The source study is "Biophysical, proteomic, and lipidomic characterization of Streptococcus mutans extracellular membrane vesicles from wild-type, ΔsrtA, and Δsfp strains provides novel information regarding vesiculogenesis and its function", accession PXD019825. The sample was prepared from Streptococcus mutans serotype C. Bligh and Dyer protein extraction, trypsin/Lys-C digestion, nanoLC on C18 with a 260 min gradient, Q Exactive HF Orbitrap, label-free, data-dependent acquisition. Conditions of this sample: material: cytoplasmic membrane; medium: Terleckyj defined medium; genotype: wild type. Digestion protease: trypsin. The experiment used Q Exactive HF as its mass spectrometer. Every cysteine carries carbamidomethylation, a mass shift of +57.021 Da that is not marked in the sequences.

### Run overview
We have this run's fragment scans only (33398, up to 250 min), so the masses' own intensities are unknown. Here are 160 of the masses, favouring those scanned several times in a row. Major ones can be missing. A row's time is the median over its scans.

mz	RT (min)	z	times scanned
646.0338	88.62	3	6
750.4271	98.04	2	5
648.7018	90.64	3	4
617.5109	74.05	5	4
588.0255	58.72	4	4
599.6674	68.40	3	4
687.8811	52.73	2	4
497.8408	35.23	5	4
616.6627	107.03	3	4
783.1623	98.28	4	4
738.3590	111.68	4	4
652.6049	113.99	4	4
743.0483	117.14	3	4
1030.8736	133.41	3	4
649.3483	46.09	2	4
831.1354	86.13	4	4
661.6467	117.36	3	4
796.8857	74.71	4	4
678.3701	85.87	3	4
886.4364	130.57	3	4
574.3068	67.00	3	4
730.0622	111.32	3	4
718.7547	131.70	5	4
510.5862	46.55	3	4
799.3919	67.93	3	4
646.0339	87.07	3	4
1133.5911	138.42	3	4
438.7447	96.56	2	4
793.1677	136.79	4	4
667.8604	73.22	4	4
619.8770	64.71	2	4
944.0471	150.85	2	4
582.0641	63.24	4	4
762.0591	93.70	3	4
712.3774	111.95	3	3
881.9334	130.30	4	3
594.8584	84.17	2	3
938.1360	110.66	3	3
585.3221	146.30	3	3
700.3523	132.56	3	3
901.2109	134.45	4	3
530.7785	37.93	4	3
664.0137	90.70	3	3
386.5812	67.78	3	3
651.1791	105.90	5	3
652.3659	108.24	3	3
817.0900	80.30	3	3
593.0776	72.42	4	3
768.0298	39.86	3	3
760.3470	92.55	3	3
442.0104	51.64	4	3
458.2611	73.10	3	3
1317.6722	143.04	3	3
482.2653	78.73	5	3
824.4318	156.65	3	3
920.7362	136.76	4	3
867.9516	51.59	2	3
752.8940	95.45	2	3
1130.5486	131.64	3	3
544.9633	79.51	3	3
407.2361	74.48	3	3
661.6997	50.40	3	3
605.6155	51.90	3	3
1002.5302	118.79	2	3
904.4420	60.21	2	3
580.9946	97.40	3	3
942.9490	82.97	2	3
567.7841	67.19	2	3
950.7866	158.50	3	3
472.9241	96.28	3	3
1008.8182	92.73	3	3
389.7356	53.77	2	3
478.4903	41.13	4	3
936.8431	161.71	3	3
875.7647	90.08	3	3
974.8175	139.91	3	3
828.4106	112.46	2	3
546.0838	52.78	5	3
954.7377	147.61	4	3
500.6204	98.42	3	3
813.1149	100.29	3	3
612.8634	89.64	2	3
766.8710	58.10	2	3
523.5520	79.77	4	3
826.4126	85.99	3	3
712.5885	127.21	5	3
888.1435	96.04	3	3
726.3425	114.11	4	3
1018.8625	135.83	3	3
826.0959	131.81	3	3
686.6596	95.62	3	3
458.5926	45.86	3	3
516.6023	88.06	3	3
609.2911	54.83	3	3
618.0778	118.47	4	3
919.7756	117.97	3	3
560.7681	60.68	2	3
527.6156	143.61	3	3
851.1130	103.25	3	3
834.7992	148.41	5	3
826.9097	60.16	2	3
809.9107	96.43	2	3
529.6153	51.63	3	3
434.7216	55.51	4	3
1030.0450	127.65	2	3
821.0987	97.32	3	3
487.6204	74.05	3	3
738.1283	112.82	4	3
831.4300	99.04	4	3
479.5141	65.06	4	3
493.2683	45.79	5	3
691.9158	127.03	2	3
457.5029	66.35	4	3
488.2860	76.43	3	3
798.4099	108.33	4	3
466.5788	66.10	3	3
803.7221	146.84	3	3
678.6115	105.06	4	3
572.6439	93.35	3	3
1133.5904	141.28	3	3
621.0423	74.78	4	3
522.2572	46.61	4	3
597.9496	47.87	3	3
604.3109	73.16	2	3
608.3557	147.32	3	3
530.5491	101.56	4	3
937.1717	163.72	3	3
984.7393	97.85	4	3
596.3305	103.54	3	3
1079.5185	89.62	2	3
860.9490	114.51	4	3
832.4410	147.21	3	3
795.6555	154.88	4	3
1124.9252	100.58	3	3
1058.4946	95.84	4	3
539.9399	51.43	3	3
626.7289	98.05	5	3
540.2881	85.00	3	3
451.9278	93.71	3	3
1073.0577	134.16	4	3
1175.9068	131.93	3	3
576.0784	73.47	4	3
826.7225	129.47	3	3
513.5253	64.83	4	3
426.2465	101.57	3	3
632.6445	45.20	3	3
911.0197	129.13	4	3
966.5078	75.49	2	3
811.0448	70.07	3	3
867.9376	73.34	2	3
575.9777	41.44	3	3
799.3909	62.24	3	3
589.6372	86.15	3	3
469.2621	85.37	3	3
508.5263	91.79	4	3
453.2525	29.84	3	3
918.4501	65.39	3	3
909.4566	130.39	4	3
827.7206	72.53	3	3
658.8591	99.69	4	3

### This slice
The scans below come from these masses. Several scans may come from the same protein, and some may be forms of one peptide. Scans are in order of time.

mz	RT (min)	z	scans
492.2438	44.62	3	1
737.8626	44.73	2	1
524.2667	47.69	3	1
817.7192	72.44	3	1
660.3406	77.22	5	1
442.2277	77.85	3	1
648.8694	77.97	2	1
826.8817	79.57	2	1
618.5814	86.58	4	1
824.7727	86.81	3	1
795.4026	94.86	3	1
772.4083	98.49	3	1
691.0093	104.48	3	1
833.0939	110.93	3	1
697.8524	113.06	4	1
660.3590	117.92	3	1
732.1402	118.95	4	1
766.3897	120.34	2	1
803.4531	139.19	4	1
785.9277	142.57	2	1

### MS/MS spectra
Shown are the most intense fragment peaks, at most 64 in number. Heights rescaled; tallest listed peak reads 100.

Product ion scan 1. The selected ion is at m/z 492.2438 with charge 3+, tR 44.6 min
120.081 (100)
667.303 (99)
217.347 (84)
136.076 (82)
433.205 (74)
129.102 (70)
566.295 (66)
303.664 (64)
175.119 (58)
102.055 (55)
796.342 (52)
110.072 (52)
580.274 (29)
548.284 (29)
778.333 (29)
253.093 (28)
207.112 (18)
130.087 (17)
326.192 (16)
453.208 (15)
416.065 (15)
Marked peaks:
175.119,y1 +R
433.205,y3 +EE
580.274,y4 +F
667.303,y5 +S
796.342,y6 +E
566.295,b5
778.333,y6-18
548.284,b5-18
253.093,HD internal
453.208,VHDT internal
102.055,Imm-E
110.072,Imm-H
120.081,Imm-F
Potential peptides:
- LVHDTIESFEER	99%

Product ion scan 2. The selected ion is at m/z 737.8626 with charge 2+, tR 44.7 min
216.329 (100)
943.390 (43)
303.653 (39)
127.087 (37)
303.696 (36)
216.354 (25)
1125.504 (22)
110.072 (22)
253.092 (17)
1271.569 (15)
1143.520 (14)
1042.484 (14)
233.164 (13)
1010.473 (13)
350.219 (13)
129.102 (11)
Marked peaks:
1010.473,y8
1125.504,y9 +D
350.219,b3 +LVH
110.072,Imm-H
Potential peptides:
- LVHDTIESFEER	60%
- none of these	40%

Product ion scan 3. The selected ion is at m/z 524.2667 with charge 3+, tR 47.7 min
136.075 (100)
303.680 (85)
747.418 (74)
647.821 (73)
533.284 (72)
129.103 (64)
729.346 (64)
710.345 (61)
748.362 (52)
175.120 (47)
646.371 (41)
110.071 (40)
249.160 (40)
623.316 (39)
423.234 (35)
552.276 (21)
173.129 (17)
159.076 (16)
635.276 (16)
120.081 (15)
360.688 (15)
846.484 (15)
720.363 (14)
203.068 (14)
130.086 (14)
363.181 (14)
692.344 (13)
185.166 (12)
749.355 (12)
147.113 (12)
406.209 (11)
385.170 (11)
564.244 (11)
Marked peaks:
175.120,y1 +R
423.234,y3 +TF
552.276,y4 +E
623.316,y5 +A
710.345,y6 +S
647.821,y11(2+)
729.346,y12(2+) +Y
748.362,b6
406.209,y3-17
249.160,a2
720.363,a6
159.076,SA internal
120.081,Imm-F
136.075,Imm-Y
Potential peptides:
- LYGREEISAETFR	99%
Probable co-eluting peptide: SDVTIAVGMR (2+, m/z 524.78): b2 203.068, y3 363.181, y5 533.284, y6 646.371, y7 747.418, y8 846.484

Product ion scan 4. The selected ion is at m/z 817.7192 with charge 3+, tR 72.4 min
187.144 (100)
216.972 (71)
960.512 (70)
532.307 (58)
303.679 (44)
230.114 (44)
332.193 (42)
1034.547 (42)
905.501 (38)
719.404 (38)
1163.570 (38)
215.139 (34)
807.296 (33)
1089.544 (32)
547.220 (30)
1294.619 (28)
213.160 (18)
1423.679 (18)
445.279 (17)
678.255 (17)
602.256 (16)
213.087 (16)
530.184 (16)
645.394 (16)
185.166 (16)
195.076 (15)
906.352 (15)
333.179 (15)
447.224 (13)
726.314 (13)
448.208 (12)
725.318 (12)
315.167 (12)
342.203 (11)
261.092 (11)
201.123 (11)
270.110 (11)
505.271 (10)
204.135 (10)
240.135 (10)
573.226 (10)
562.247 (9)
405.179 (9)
Marked peaks:
332.193,y3 +GQK
445.279,y4 +L
532.307,y5 +S
645.394,y6 +I
960.512,y9 +SNN
215.139,b2 +TL
315.167,y3-17
187.144,a2
270.110,PDG internal
678.255,PDGYNM internal
Potential peptides:
- TLPDGYNMEVNQESNNISLGQK	90%

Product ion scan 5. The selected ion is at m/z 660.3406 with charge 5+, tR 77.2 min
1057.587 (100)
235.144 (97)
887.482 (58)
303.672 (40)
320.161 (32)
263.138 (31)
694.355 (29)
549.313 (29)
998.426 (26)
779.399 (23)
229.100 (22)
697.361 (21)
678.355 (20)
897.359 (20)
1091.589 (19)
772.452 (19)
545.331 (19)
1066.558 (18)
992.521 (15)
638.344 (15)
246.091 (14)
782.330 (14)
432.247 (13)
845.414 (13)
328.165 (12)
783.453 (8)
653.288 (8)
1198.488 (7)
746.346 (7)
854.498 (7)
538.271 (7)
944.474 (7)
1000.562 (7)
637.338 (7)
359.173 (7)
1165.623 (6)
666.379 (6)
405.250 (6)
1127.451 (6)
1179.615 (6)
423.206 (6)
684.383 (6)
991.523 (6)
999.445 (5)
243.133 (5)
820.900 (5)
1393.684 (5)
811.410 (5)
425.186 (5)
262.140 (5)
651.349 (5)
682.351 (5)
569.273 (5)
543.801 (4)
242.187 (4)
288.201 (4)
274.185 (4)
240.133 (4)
Marked peaks:
288.201,y2 +IR
549.313,y4 +NF
678.355,y5 +E
779.399,y6 +T
242.187,b2 +IK
543.801,b9(2+)
Potential peptides:
- IKPSRFEEVVATTSLNRPGASDYTENFIR	60%
- none of these	40%
Probable co-eluting peptide: YVGLDGAVIGIDK (2+, m/z 660.36): y2 262.140, b2 263.138, b3 320.161, y4 432.247, y5 545.331, y8 772.452, y9 887.482, y10 1000.562, y11 1057.587

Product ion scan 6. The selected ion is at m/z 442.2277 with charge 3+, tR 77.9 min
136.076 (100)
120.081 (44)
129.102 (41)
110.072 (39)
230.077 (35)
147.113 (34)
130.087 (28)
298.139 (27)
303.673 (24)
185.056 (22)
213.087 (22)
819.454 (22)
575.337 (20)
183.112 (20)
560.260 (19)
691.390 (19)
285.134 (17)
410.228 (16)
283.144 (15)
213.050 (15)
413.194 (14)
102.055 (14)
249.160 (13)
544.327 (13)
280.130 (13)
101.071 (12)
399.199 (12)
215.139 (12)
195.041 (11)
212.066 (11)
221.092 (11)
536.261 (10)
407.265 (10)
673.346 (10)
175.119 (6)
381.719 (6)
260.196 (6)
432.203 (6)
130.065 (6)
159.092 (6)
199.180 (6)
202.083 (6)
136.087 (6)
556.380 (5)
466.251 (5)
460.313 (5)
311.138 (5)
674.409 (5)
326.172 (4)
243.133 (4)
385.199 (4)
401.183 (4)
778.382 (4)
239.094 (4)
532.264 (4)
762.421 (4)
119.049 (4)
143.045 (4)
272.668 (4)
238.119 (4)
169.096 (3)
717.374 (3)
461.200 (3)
Marked peaks:
147.113,y1 +K
260.196,y2 +I
407.265,y3 +F
544.327,y4 +H
272.668,y4(2+)
691.390,y5 +F
762.421,y6 +A
381.719,y6(2+)
819.454,y7 +G
410.228,y7(2+)
230.077,b2 +DN
129.102,y1-18
130.087,y1-17
212.066,b2-18
213.050,b2-17
202.083,a2
221.092,YG internal
285.134,FH internal
413.194,GAFH internal
432.203,FHF internal
110.072,Imm-H
120.081,Imm-F
136.076,Imm-Y
Potential peptides:
- DNLYGAFHFIK	99%

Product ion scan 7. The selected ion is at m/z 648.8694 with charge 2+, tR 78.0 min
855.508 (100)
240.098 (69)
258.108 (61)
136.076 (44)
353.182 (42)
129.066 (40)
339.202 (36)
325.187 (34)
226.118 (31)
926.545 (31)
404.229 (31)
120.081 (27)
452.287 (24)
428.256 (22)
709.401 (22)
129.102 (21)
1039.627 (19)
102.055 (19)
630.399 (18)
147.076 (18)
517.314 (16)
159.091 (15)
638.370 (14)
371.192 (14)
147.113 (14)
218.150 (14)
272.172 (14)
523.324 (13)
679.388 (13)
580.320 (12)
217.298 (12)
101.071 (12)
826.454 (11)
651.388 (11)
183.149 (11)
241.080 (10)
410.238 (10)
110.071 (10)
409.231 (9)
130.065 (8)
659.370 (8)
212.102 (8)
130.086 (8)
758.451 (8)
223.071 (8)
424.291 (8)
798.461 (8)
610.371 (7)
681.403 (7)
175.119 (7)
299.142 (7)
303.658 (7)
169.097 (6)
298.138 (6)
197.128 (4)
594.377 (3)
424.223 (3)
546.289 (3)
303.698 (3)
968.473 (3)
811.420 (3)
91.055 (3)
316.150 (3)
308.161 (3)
Marked peaks:
147.113,y1 +K
218.150,y2 +A
404.229,y3 +W
517.314,y4 +L
630.399,y5 +L
758.451,y6 +Q
855.508,y7 +P
428.256,y7(2+)
926.545,y8 +A
1039.627,y9 +I
258.108,b2 +EQ
371.192,b3 +I
129.102,y1-18
130.086,y1-17
240.098,b2-18
241.080,b2-17
353.182,b3-18
424.223,b4-18
102.055,a1
169.097,AP internal
226.118,PQ internal
339.202,PQL internal
410.238,QIAP internal
452.287,PQLL internal
638.370,PQLLW internal
709.401,PQLLWA internal
101.071,Imm-Q
159.091,Imm-W
Potential peptides:
- EQIAPQLLWAK	99%

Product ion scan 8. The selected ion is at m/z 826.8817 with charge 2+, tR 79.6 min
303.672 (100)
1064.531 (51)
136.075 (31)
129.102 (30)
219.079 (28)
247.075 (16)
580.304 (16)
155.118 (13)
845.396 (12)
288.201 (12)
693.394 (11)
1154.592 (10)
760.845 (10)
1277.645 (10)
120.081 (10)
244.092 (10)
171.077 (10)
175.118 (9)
Marked peaks:
175.118,y1 +R
288.201,y2 +L
580.304,y4 +YE
693.394,y5 +I
1064.531,y8 +NQE
1277.645,y10 +NV
247.075,b2 +DM
760.845,y12-17(2+)
219.079,a2
244.092,EN internal
136.075,Imm-Y
Potential peptides:
- DMENVNQEIYELR	99%

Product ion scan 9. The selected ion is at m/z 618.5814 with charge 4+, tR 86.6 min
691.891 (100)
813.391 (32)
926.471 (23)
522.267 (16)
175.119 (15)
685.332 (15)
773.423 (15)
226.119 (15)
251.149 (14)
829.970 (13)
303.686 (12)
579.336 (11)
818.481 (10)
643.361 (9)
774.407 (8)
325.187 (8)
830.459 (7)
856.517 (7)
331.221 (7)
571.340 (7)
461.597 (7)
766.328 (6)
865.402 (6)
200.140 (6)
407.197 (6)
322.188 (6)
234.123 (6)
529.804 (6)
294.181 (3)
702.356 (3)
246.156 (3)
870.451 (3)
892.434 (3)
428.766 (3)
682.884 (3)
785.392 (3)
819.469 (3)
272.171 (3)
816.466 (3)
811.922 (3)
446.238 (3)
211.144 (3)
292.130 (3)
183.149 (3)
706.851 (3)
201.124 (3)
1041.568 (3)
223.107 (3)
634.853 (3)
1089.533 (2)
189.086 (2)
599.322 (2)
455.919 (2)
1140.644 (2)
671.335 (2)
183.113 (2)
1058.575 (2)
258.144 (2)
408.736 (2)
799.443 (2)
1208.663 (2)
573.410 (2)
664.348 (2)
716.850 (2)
Marked peaks:
175.119,y1 +R
331.221,y2 +R
816.466,y7
408.736,y7(2+)
529.804,y9(2+) +LE
579.336,y10(2+) +V
643.361,y11(2+) +Q
691.891,y12(2+) +P
461.597,y12(3+)
773.423,y13(2+) +Y
829.970,y14(2+) +L
251.149,b2 +IH
322.188,b3 +A
522.267,b5 +AE
685.332,b6 +Y
813.391,b7 +Q
407.197,b7(2+)
926.471,b8 +L
1089.533,b9 +Y
599.322,y5-17
799.443,y7-17
1041.568,y9-17
1140.644,y10-17
634.853,y11-17(2+)
682.884,y12-18(2+)
785.392,a7
183.113,SL-18 internal
201.124,SL internal
226.119,PQ internal
258.144,SLG internal
292.130,YQ internal
325.187,PQV internal
Potential peptides:
- IHAAEYQLYPQVLESLGVERR	99%

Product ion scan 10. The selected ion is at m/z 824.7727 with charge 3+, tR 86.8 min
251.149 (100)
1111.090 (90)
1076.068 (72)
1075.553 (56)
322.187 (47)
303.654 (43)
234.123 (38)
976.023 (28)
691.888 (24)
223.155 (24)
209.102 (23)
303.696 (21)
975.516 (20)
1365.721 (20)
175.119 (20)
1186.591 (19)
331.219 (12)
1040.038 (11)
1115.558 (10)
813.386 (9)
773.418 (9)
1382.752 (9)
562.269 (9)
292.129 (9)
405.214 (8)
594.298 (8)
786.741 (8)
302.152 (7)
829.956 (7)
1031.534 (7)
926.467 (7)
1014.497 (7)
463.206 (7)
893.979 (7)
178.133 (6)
Marked peaks:
175.119,y1 +R
331.219,y2 +R
1382.752,y12
691.888,y12(2+)
773.418,y13(2+) +Y
829.956,y14(2+) +L
893.979,y15(2+) +Q
975.516,y16(2+) +Y
1040.038,y17(2+) +E
1075.553,y18(2+) +A
1111.090,y19(2+) +A
786.741,y20(3+) +H
251.149,b2 +IH
322.187,b3 +A
813.386,b7
926.467,b8 +L
1186.591,b10 +YP
1365.721,y12-17
1031.534,y17-17(2+)
223.155,a2
209.102,HA internal
292.129,YQ internal
405.214,YQL internal
976.023,y16(2+) isotope
Potential peptides:
- IHAAEYQLYPQVLESLGVERR via the M+1 peak	99%

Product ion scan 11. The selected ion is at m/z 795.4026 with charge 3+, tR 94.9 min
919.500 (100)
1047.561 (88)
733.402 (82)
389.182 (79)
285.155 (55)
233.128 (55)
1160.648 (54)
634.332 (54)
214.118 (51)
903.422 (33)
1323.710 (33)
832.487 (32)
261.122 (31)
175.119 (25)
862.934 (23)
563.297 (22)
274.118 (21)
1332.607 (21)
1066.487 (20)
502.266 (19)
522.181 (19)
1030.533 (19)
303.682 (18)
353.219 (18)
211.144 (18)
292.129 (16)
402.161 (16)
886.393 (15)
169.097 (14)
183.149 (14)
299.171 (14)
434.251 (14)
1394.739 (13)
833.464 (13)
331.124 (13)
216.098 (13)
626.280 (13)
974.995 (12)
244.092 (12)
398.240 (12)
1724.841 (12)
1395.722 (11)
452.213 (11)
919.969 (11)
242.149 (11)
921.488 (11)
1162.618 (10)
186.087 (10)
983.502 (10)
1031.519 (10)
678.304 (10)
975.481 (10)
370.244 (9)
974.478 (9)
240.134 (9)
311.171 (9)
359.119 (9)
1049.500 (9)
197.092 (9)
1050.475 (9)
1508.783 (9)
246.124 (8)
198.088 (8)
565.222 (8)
Marked peaks:
175.119,y1 +R
434.251,y3 +MK
563.297,y4 +E
634.332,y5 +A
733.402,y6 +V
919.500,y8 +SV
1047.561,y9 +Q
1160.648,y10 +L
1323.710,y11 +Y
1394.739,y12 +A
1508.783,y13 +N
1724.841,y15 +SE
862.934,y15(2+)
983.502,y17(2+) +QI
1030.533,y9-17
974.995,y17-17(2+)
169.097,AP internal
186.087,NA internal
198.088,QS-18 internal
216.098,QS internal
233.128,PY-28 internal
242.149,QI internal
244.092,EN internal
261.122,PY internal
292.129,YQ internal
331.124,SEN internal
389.182,PYQ internal
402.161,SENA internal
502.266,PYQI internal
Potential peptides:
- SAPYQISENAYLQSVVAEMKR	99%

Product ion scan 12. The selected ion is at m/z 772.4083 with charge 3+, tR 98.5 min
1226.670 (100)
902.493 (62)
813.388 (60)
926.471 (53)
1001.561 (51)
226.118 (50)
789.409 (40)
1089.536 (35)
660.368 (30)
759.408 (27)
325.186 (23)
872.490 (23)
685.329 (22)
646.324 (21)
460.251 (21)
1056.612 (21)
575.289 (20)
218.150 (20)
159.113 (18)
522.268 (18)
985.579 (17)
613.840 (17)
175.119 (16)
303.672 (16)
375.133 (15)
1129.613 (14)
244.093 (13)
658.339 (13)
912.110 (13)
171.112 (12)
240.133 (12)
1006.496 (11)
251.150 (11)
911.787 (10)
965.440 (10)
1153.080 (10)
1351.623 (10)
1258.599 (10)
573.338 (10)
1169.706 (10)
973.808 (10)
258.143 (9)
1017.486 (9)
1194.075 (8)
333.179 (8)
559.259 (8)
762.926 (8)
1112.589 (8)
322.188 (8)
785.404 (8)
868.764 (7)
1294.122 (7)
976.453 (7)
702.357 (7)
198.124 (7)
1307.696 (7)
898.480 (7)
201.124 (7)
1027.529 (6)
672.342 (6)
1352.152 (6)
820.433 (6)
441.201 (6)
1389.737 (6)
Compared with scan 9, this peptide measures about 156.09 Da lighter. The peaks in common include that scan's b2, b3, b5, b6, b7, b8, b9 and y1. Shifted by that mass, divided by the ion's charge: scan 9's y7 to 660.368 (y6 here), y12(2+) to 613.840 (y11(2+) here).
Marked peaks:
175.119,y1 +R
460.251,y4 +GVE
573.338,y5 +L
660.368,y6 +S
789.409,y7 +E
902.493,y8 +L
1001.561,y9 +V
1129.613,y10 +Q
1226.670,y11 +P
613.840,y11(2+)
1389.737,y12 +Y
251.150,b2 +IH
322.188,b3 +A
522.268,b5 +AE
685.329,b6 +Y
813.388,b7 +Q
926.471,b8 +L
1089.536,b9 +Y
1112.589,y10-17
898.480,a8
171.112,LG internal
198.124,PQ-28 internal
201.124,SL internal
226.118,PQ internal
240.133,SLG-18 internal
258.143,SLG internal
325.186,PQV internal
Potential peptides:
- IHAAEYQLYPQVLESLGVER	99%

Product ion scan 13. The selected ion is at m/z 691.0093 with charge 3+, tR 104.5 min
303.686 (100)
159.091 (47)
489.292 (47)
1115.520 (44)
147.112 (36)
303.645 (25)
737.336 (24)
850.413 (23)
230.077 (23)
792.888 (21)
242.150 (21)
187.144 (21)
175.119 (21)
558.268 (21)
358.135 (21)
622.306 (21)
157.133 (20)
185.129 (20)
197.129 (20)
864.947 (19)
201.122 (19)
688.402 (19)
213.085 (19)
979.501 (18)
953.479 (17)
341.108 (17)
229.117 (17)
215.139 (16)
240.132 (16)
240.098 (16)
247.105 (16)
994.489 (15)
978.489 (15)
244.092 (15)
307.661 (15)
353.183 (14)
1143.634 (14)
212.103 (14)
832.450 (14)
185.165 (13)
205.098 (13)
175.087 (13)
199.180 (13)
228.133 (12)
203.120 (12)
Marked peaks:
147.112,y1 +K
622.306,y6
737.336,y7 +D
850.413,y8 +L
1115.520,y10 +HQ
558.268,y10(2+)
230.077,b2 +DN
358.135,b3 +Q
341.108,b3-17
Potential peptides:
- DNQLQMILHQLDSASTEK	90%

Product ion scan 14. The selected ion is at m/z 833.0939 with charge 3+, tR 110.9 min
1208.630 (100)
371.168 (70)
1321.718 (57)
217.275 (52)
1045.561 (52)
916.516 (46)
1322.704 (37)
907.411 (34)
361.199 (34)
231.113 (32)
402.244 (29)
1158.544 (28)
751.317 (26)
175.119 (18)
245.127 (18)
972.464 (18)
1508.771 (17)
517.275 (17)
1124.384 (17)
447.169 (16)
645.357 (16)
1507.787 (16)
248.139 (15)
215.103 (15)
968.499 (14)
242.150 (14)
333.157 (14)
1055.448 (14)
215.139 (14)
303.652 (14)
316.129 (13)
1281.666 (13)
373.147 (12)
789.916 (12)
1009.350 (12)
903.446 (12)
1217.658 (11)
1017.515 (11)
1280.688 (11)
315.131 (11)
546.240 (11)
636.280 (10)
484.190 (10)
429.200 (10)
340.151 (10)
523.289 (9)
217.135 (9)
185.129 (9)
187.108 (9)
Marked peaks:
175.119,y1 +R
402.244,y3 +NL
517.275,y4 +D
645.357,y5 +K
916.516,y8 +GTI
1045.561,y9 +E
523.289,y9(2+)
1208.630,y10 +Y
1321.718,y11 +L
1507.787,y12 +W
789.916,y13(2+) +A
333.157,b3 +QFG
316.129,b3-17
447.169,b4-17
546.240,b5-17
972.464,b9-18
1158.544,b10-18
248.139,a2
215.139,TI internal
242.150,LQ internal
315.131,QDA internal
Potential peptides:
- QFGMVLQDAWLYEGTIKDNLR	90%

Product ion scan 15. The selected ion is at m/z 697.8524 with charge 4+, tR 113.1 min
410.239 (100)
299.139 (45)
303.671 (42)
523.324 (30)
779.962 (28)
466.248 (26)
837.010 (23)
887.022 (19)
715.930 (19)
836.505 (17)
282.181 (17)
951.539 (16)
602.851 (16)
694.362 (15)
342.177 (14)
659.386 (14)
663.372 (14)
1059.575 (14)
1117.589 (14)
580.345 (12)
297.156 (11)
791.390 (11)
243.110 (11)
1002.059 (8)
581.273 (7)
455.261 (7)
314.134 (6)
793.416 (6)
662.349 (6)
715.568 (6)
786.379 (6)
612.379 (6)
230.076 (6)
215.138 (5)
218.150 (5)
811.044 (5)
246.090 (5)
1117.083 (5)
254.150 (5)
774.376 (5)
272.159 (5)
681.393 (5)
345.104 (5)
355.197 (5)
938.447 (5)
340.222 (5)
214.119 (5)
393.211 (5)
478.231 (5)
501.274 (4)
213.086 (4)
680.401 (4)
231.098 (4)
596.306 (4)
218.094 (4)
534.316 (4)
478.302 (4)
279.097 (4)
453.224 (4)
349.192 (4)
Marked peaks:
612.379,y5
534.316,y9(2+)
602.851,y10(2+) +H
659.386,y11(2+) +L
715.930,y12(2+) +I
779.962,y13(2+) +Q
836.505,y14(2+) +L
887.022,y15(2+) +T
951.539,y16(2+) +E
1002.059,y17(2+) +T
1059.575,y18(2+) +D
1117.083,y19(2+) +D
355.197,y6-18(2+)
299.139,a2
345.104,DND internal
837.010,y14(2+) isotope
1117.589,y19(2+) isotope
Potential peptides:
- YYDNDDTETLQILHAIRDNLPLR	99%

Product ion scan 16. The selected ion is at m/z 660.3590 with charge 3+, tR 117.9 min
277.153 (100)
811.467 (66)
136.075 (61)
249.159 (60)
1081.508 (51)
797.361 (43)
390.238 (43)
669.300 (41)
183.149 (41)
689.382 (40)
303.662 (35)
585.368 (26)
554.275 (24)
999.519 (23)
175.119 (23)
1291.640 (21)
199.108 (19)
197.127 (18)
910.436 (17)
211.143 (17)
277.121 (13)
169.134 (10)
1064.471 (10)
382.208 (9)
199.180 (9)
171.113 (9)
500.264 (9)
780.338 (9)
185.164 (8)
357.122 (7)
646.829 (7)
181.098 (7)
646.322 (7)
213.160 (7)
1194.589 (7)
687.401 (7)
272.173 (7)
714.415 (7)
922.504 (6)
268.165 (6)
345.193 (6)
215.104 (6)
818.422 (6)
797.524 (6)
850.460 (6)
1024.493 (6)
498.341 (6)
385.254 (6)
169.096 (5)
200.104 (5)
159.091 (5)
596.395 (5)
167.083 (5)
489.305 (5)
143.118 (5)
Marked peaks:
175.119,y1 +R
554.275,y4 +MTF
669.300,y5 +D
797.361,y6 +Q
910.436,y7 +L
1024.493,y8 +N
1081.508,y9 +G
1194.589,y10 +I
1291.640,y11 +P
646.322,y11(2+)
277.153,b2 +LY
390.238,b3 +L
489.305,b4 +V
687.401,b6 +PT
780.338,y6-17
1064.471,y9-17
249.159,a2
143.118,IG-28 internal
169.134,VP-28 internal
171.113,IG internal
181.098,PT-18 internal
183.149,PI-28 internal
185.164,LV-28 internal
197.127,VP internal
199.108,PT internal
211.143,PI internal
213.160,LV internal
268.165,PIG internal
382.208,PIGN internal
136.075,Imm-Y
646.829,y11(2+) isotope
Potential peptides:
- LYLVPTPIGNLQDMTFR via the M+1 peak	90%

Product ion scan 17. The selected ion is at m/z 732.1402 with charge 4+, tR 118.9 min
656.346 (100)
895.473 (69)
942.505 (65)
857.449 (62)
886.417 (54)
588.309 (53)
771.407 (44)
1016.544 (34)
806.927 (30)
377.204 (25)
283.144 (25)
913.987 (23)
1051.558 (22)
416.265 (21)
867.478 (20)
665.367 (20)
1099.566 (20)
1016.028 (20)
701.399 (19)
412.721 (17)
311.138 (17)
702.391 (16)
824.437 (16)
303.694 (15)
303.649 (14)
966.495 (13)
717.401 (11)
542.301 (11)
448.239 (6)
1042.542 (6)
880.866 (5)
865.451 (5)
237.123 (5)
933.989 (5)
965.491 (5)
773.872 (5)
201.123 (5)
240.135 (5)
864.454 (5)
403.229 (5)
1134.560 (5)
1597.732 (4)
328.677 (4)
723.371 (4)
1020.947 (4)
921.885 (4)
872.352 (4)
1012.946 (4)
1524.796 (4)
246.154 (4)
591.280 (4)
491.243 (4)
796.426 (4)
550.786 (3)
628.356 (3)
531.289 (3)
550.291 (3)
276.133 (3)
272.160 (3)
Marked peaks: -
Potential peptides: unknown

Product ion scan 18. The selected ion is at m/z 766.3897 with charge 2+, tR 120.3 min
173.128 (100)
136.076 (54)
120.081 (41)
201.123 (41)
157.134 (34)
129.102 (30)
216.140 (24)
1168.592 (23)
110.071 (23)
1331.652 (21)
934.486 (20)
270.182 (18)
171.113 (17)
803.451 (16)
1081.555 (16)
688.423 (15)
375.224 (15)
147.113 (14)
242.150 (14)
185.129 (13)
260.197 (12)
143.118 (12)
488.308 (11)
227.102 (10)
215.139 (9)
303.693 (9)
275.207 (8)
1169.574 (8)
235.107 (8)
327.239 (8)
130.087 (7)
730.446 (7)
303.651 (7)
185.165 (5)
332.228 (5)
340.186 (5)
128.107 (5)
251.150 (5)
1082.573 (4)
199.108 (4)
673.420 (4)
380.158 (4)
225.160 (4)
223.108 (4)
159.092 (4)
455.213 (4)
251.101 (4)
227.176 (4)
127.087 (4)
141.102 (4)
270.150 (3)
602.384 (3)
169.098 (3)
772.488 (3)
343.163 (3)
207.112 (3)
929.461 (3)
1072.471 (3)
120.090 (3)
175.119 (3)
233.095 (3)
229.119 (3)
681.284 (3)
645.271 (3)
Marked peaks:
147.113,y1 +K
260.197,y2 +L
375.224,y3 +D
488.308,y4 +I
688.423,y6 +SL
803.451,y7 +D
934.486,y8 +M
1081.555,y9 +F
1168.592,y10 +S
1331.652,y11 +Y
201.123,b2 +TV
129.102,y1-18
130.087,y1-17
173.128,a2
207.112,SF-28 internal
223.108,YS-28 internal
227.176,LI internal
229.119,ID internal
235.107,SF internal
251.101,YS internal
120.081,Imm-F
136.076,Imm-Y
Potential peptides:
- TVYSFMDSLIDLK	99%

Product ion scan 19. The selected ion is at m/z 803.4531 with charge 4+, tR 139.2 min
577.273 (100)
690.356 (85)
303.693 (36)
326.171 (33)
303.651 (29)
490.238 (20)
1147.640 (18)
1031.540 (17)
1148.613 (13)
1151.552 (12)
Marked peaks:
490.238,y3 +WER
577.273,y4 +S
690.356,y5 +L
1031.540,y8 +DLL
1147.640,b20(2+)
326.171,PLD internal
Potential peptides:
- SKPLVNQLLQLNYKVETPLDLLLSWER via the M+1 peak	55%
- none of these	45%

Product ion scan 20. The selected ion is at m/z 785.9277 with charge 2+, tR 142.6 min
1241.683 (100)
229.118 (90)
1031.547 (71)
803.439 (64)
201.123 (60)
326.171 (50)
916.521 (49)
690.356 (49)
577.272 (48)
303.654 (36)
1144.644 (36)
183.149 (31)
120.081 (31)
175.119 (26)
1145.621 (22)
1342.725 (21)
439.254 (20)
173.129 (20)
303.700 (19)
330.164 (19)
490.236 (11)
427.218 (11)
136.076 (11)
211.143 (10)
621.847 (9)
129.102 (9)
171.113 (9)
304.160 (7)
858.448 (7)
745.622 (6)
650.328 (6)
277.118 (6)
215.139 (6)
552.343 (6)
Marked peaks:
175.119,y1 +R
304.160,y2 +E
490.236,y3 +W
577.272,y4 +S
690.356,y5 +L
803.439,y6 +L
916.521,y7 +L
1031.547,y8 +D
1144.644,y9 +L
1241.683,y10 +P
1342.725,y11 +T
229.118,b2 +VE
330.164,b3 +T
427.218,b4 +P
201.123,a2
183.149,PL-28 internal
211.143,PL internal
326.171,PLD internal
439.254,PLDL internal
Potential peptides:
- VETPLDLLLSWER	99%

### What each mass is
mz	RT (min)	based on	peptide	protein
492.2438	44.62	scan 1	LVHDTIESFEER	purN
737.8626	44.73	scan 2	LVHDTIESFEER (uncertain)	purN, if the peptide is right
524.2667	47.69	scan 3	LYGREEISAETFR	ABC transporter ATP-binding protein (A0AAX1K461)
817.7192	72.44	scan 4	TLPDGYNMEVNQESNNISLGQK	ABC transporter ATP-binding protein (A0AAX1K461)
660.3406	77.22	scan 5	IKPSRFEEVVATTSLNRPGASDYTENFIR (uncertain)	DNA polymerase III subunit alpha (A0AAX1K3L9), if the peptide is right
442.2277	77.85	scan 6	DNLYGAFHFIK	DNA polymerase III subunit alpha (A0AAX1K3L9)
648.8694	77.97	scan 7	EQIAPQLLWAK	Phosphotransferase family protein (A0AAX1K1D4)
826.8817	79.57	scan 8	DMENVNQEIYELR	Phosphotransferase family protein (A0AAX1K1D4)
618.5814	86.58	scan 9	IHAAEYQLYPQVLESLGVERR	purN
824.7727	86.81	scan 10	IHAAEYQLYPQVLESLGVERR via the M+1 peak	purN
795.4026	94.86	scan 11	SAPYQISENAYLQSVVAEMKR	Phosphotransferase family protein (A0AAX1K1D4)
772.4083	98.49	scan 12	IHAAEYQLYPQVLESLGVER	purN
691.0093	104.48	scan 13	DNQLQMILHQLDSASTEK	DNA polymerase III subunit alpha (A0AAX1K3L9)
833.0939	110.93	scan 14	QFGMVLQDAWLYEGTIKDNLR	ABC transporter ATP-binding protein (A0AAX1K461)
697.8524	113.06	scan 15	YYDNDDTETLQILHAIRDNLPLR	DNA polymerase III subunit alpha (A0AAX1K3L9)
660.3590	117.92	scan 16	LYLVPTPIGNLQDMTFR via the M+1 peak	rsmI
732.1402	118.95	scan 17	no label	-
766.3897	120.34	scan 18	TVYSFMDSLIDLK	DNA polymerase III subunit alpha (A0AAX1K3L9)
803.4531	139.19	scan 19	SKPLVNQLLQLNYKVETPLDLLLSWER via the M+1 peak (uncertain)	Phosphotransferase family protein (A0AAX1K1D4), if the peptide is right
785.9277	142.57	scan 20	VETPLDLLLSWER	Phosphotransferase family protein (A0AAX1K1D4)

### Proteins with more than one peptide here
- Scans 1, 9, 10 and 12: 3 peptides of Phosphoribosylglycinamide formyltransferase (purN, A0AAX1K1L7). These scans cover residues 152-184 of its 184 residues. Scan 2 may belong here too.
- Scans 3, 4 and 14: 3 peptides of ABC transporter ATP-binding protein (IGS65_003640, A0AAX1K461). These scans cover residues 225-237, 424-444 and 470-491 of its 590 residues.
- Scans 6, 13, 15 and 18: 4 peptides of DNA polymerase III subunit alpha (IGS65_002345, A0AAX1K3L9). These scans cover residues 9-21, 41-51, 158-180 and 952-969 of its 1034 residues. Scan 5 may belong here too.
- Scans 7, 8, 11 and 20: 4 peptides of Phosphotransferase family protein (IGS65_005795, A0AAX1K1D4). These scans cover residues 47-57, 110-143 and 242-254 of its 260 residues. Scan 19 may belong here too.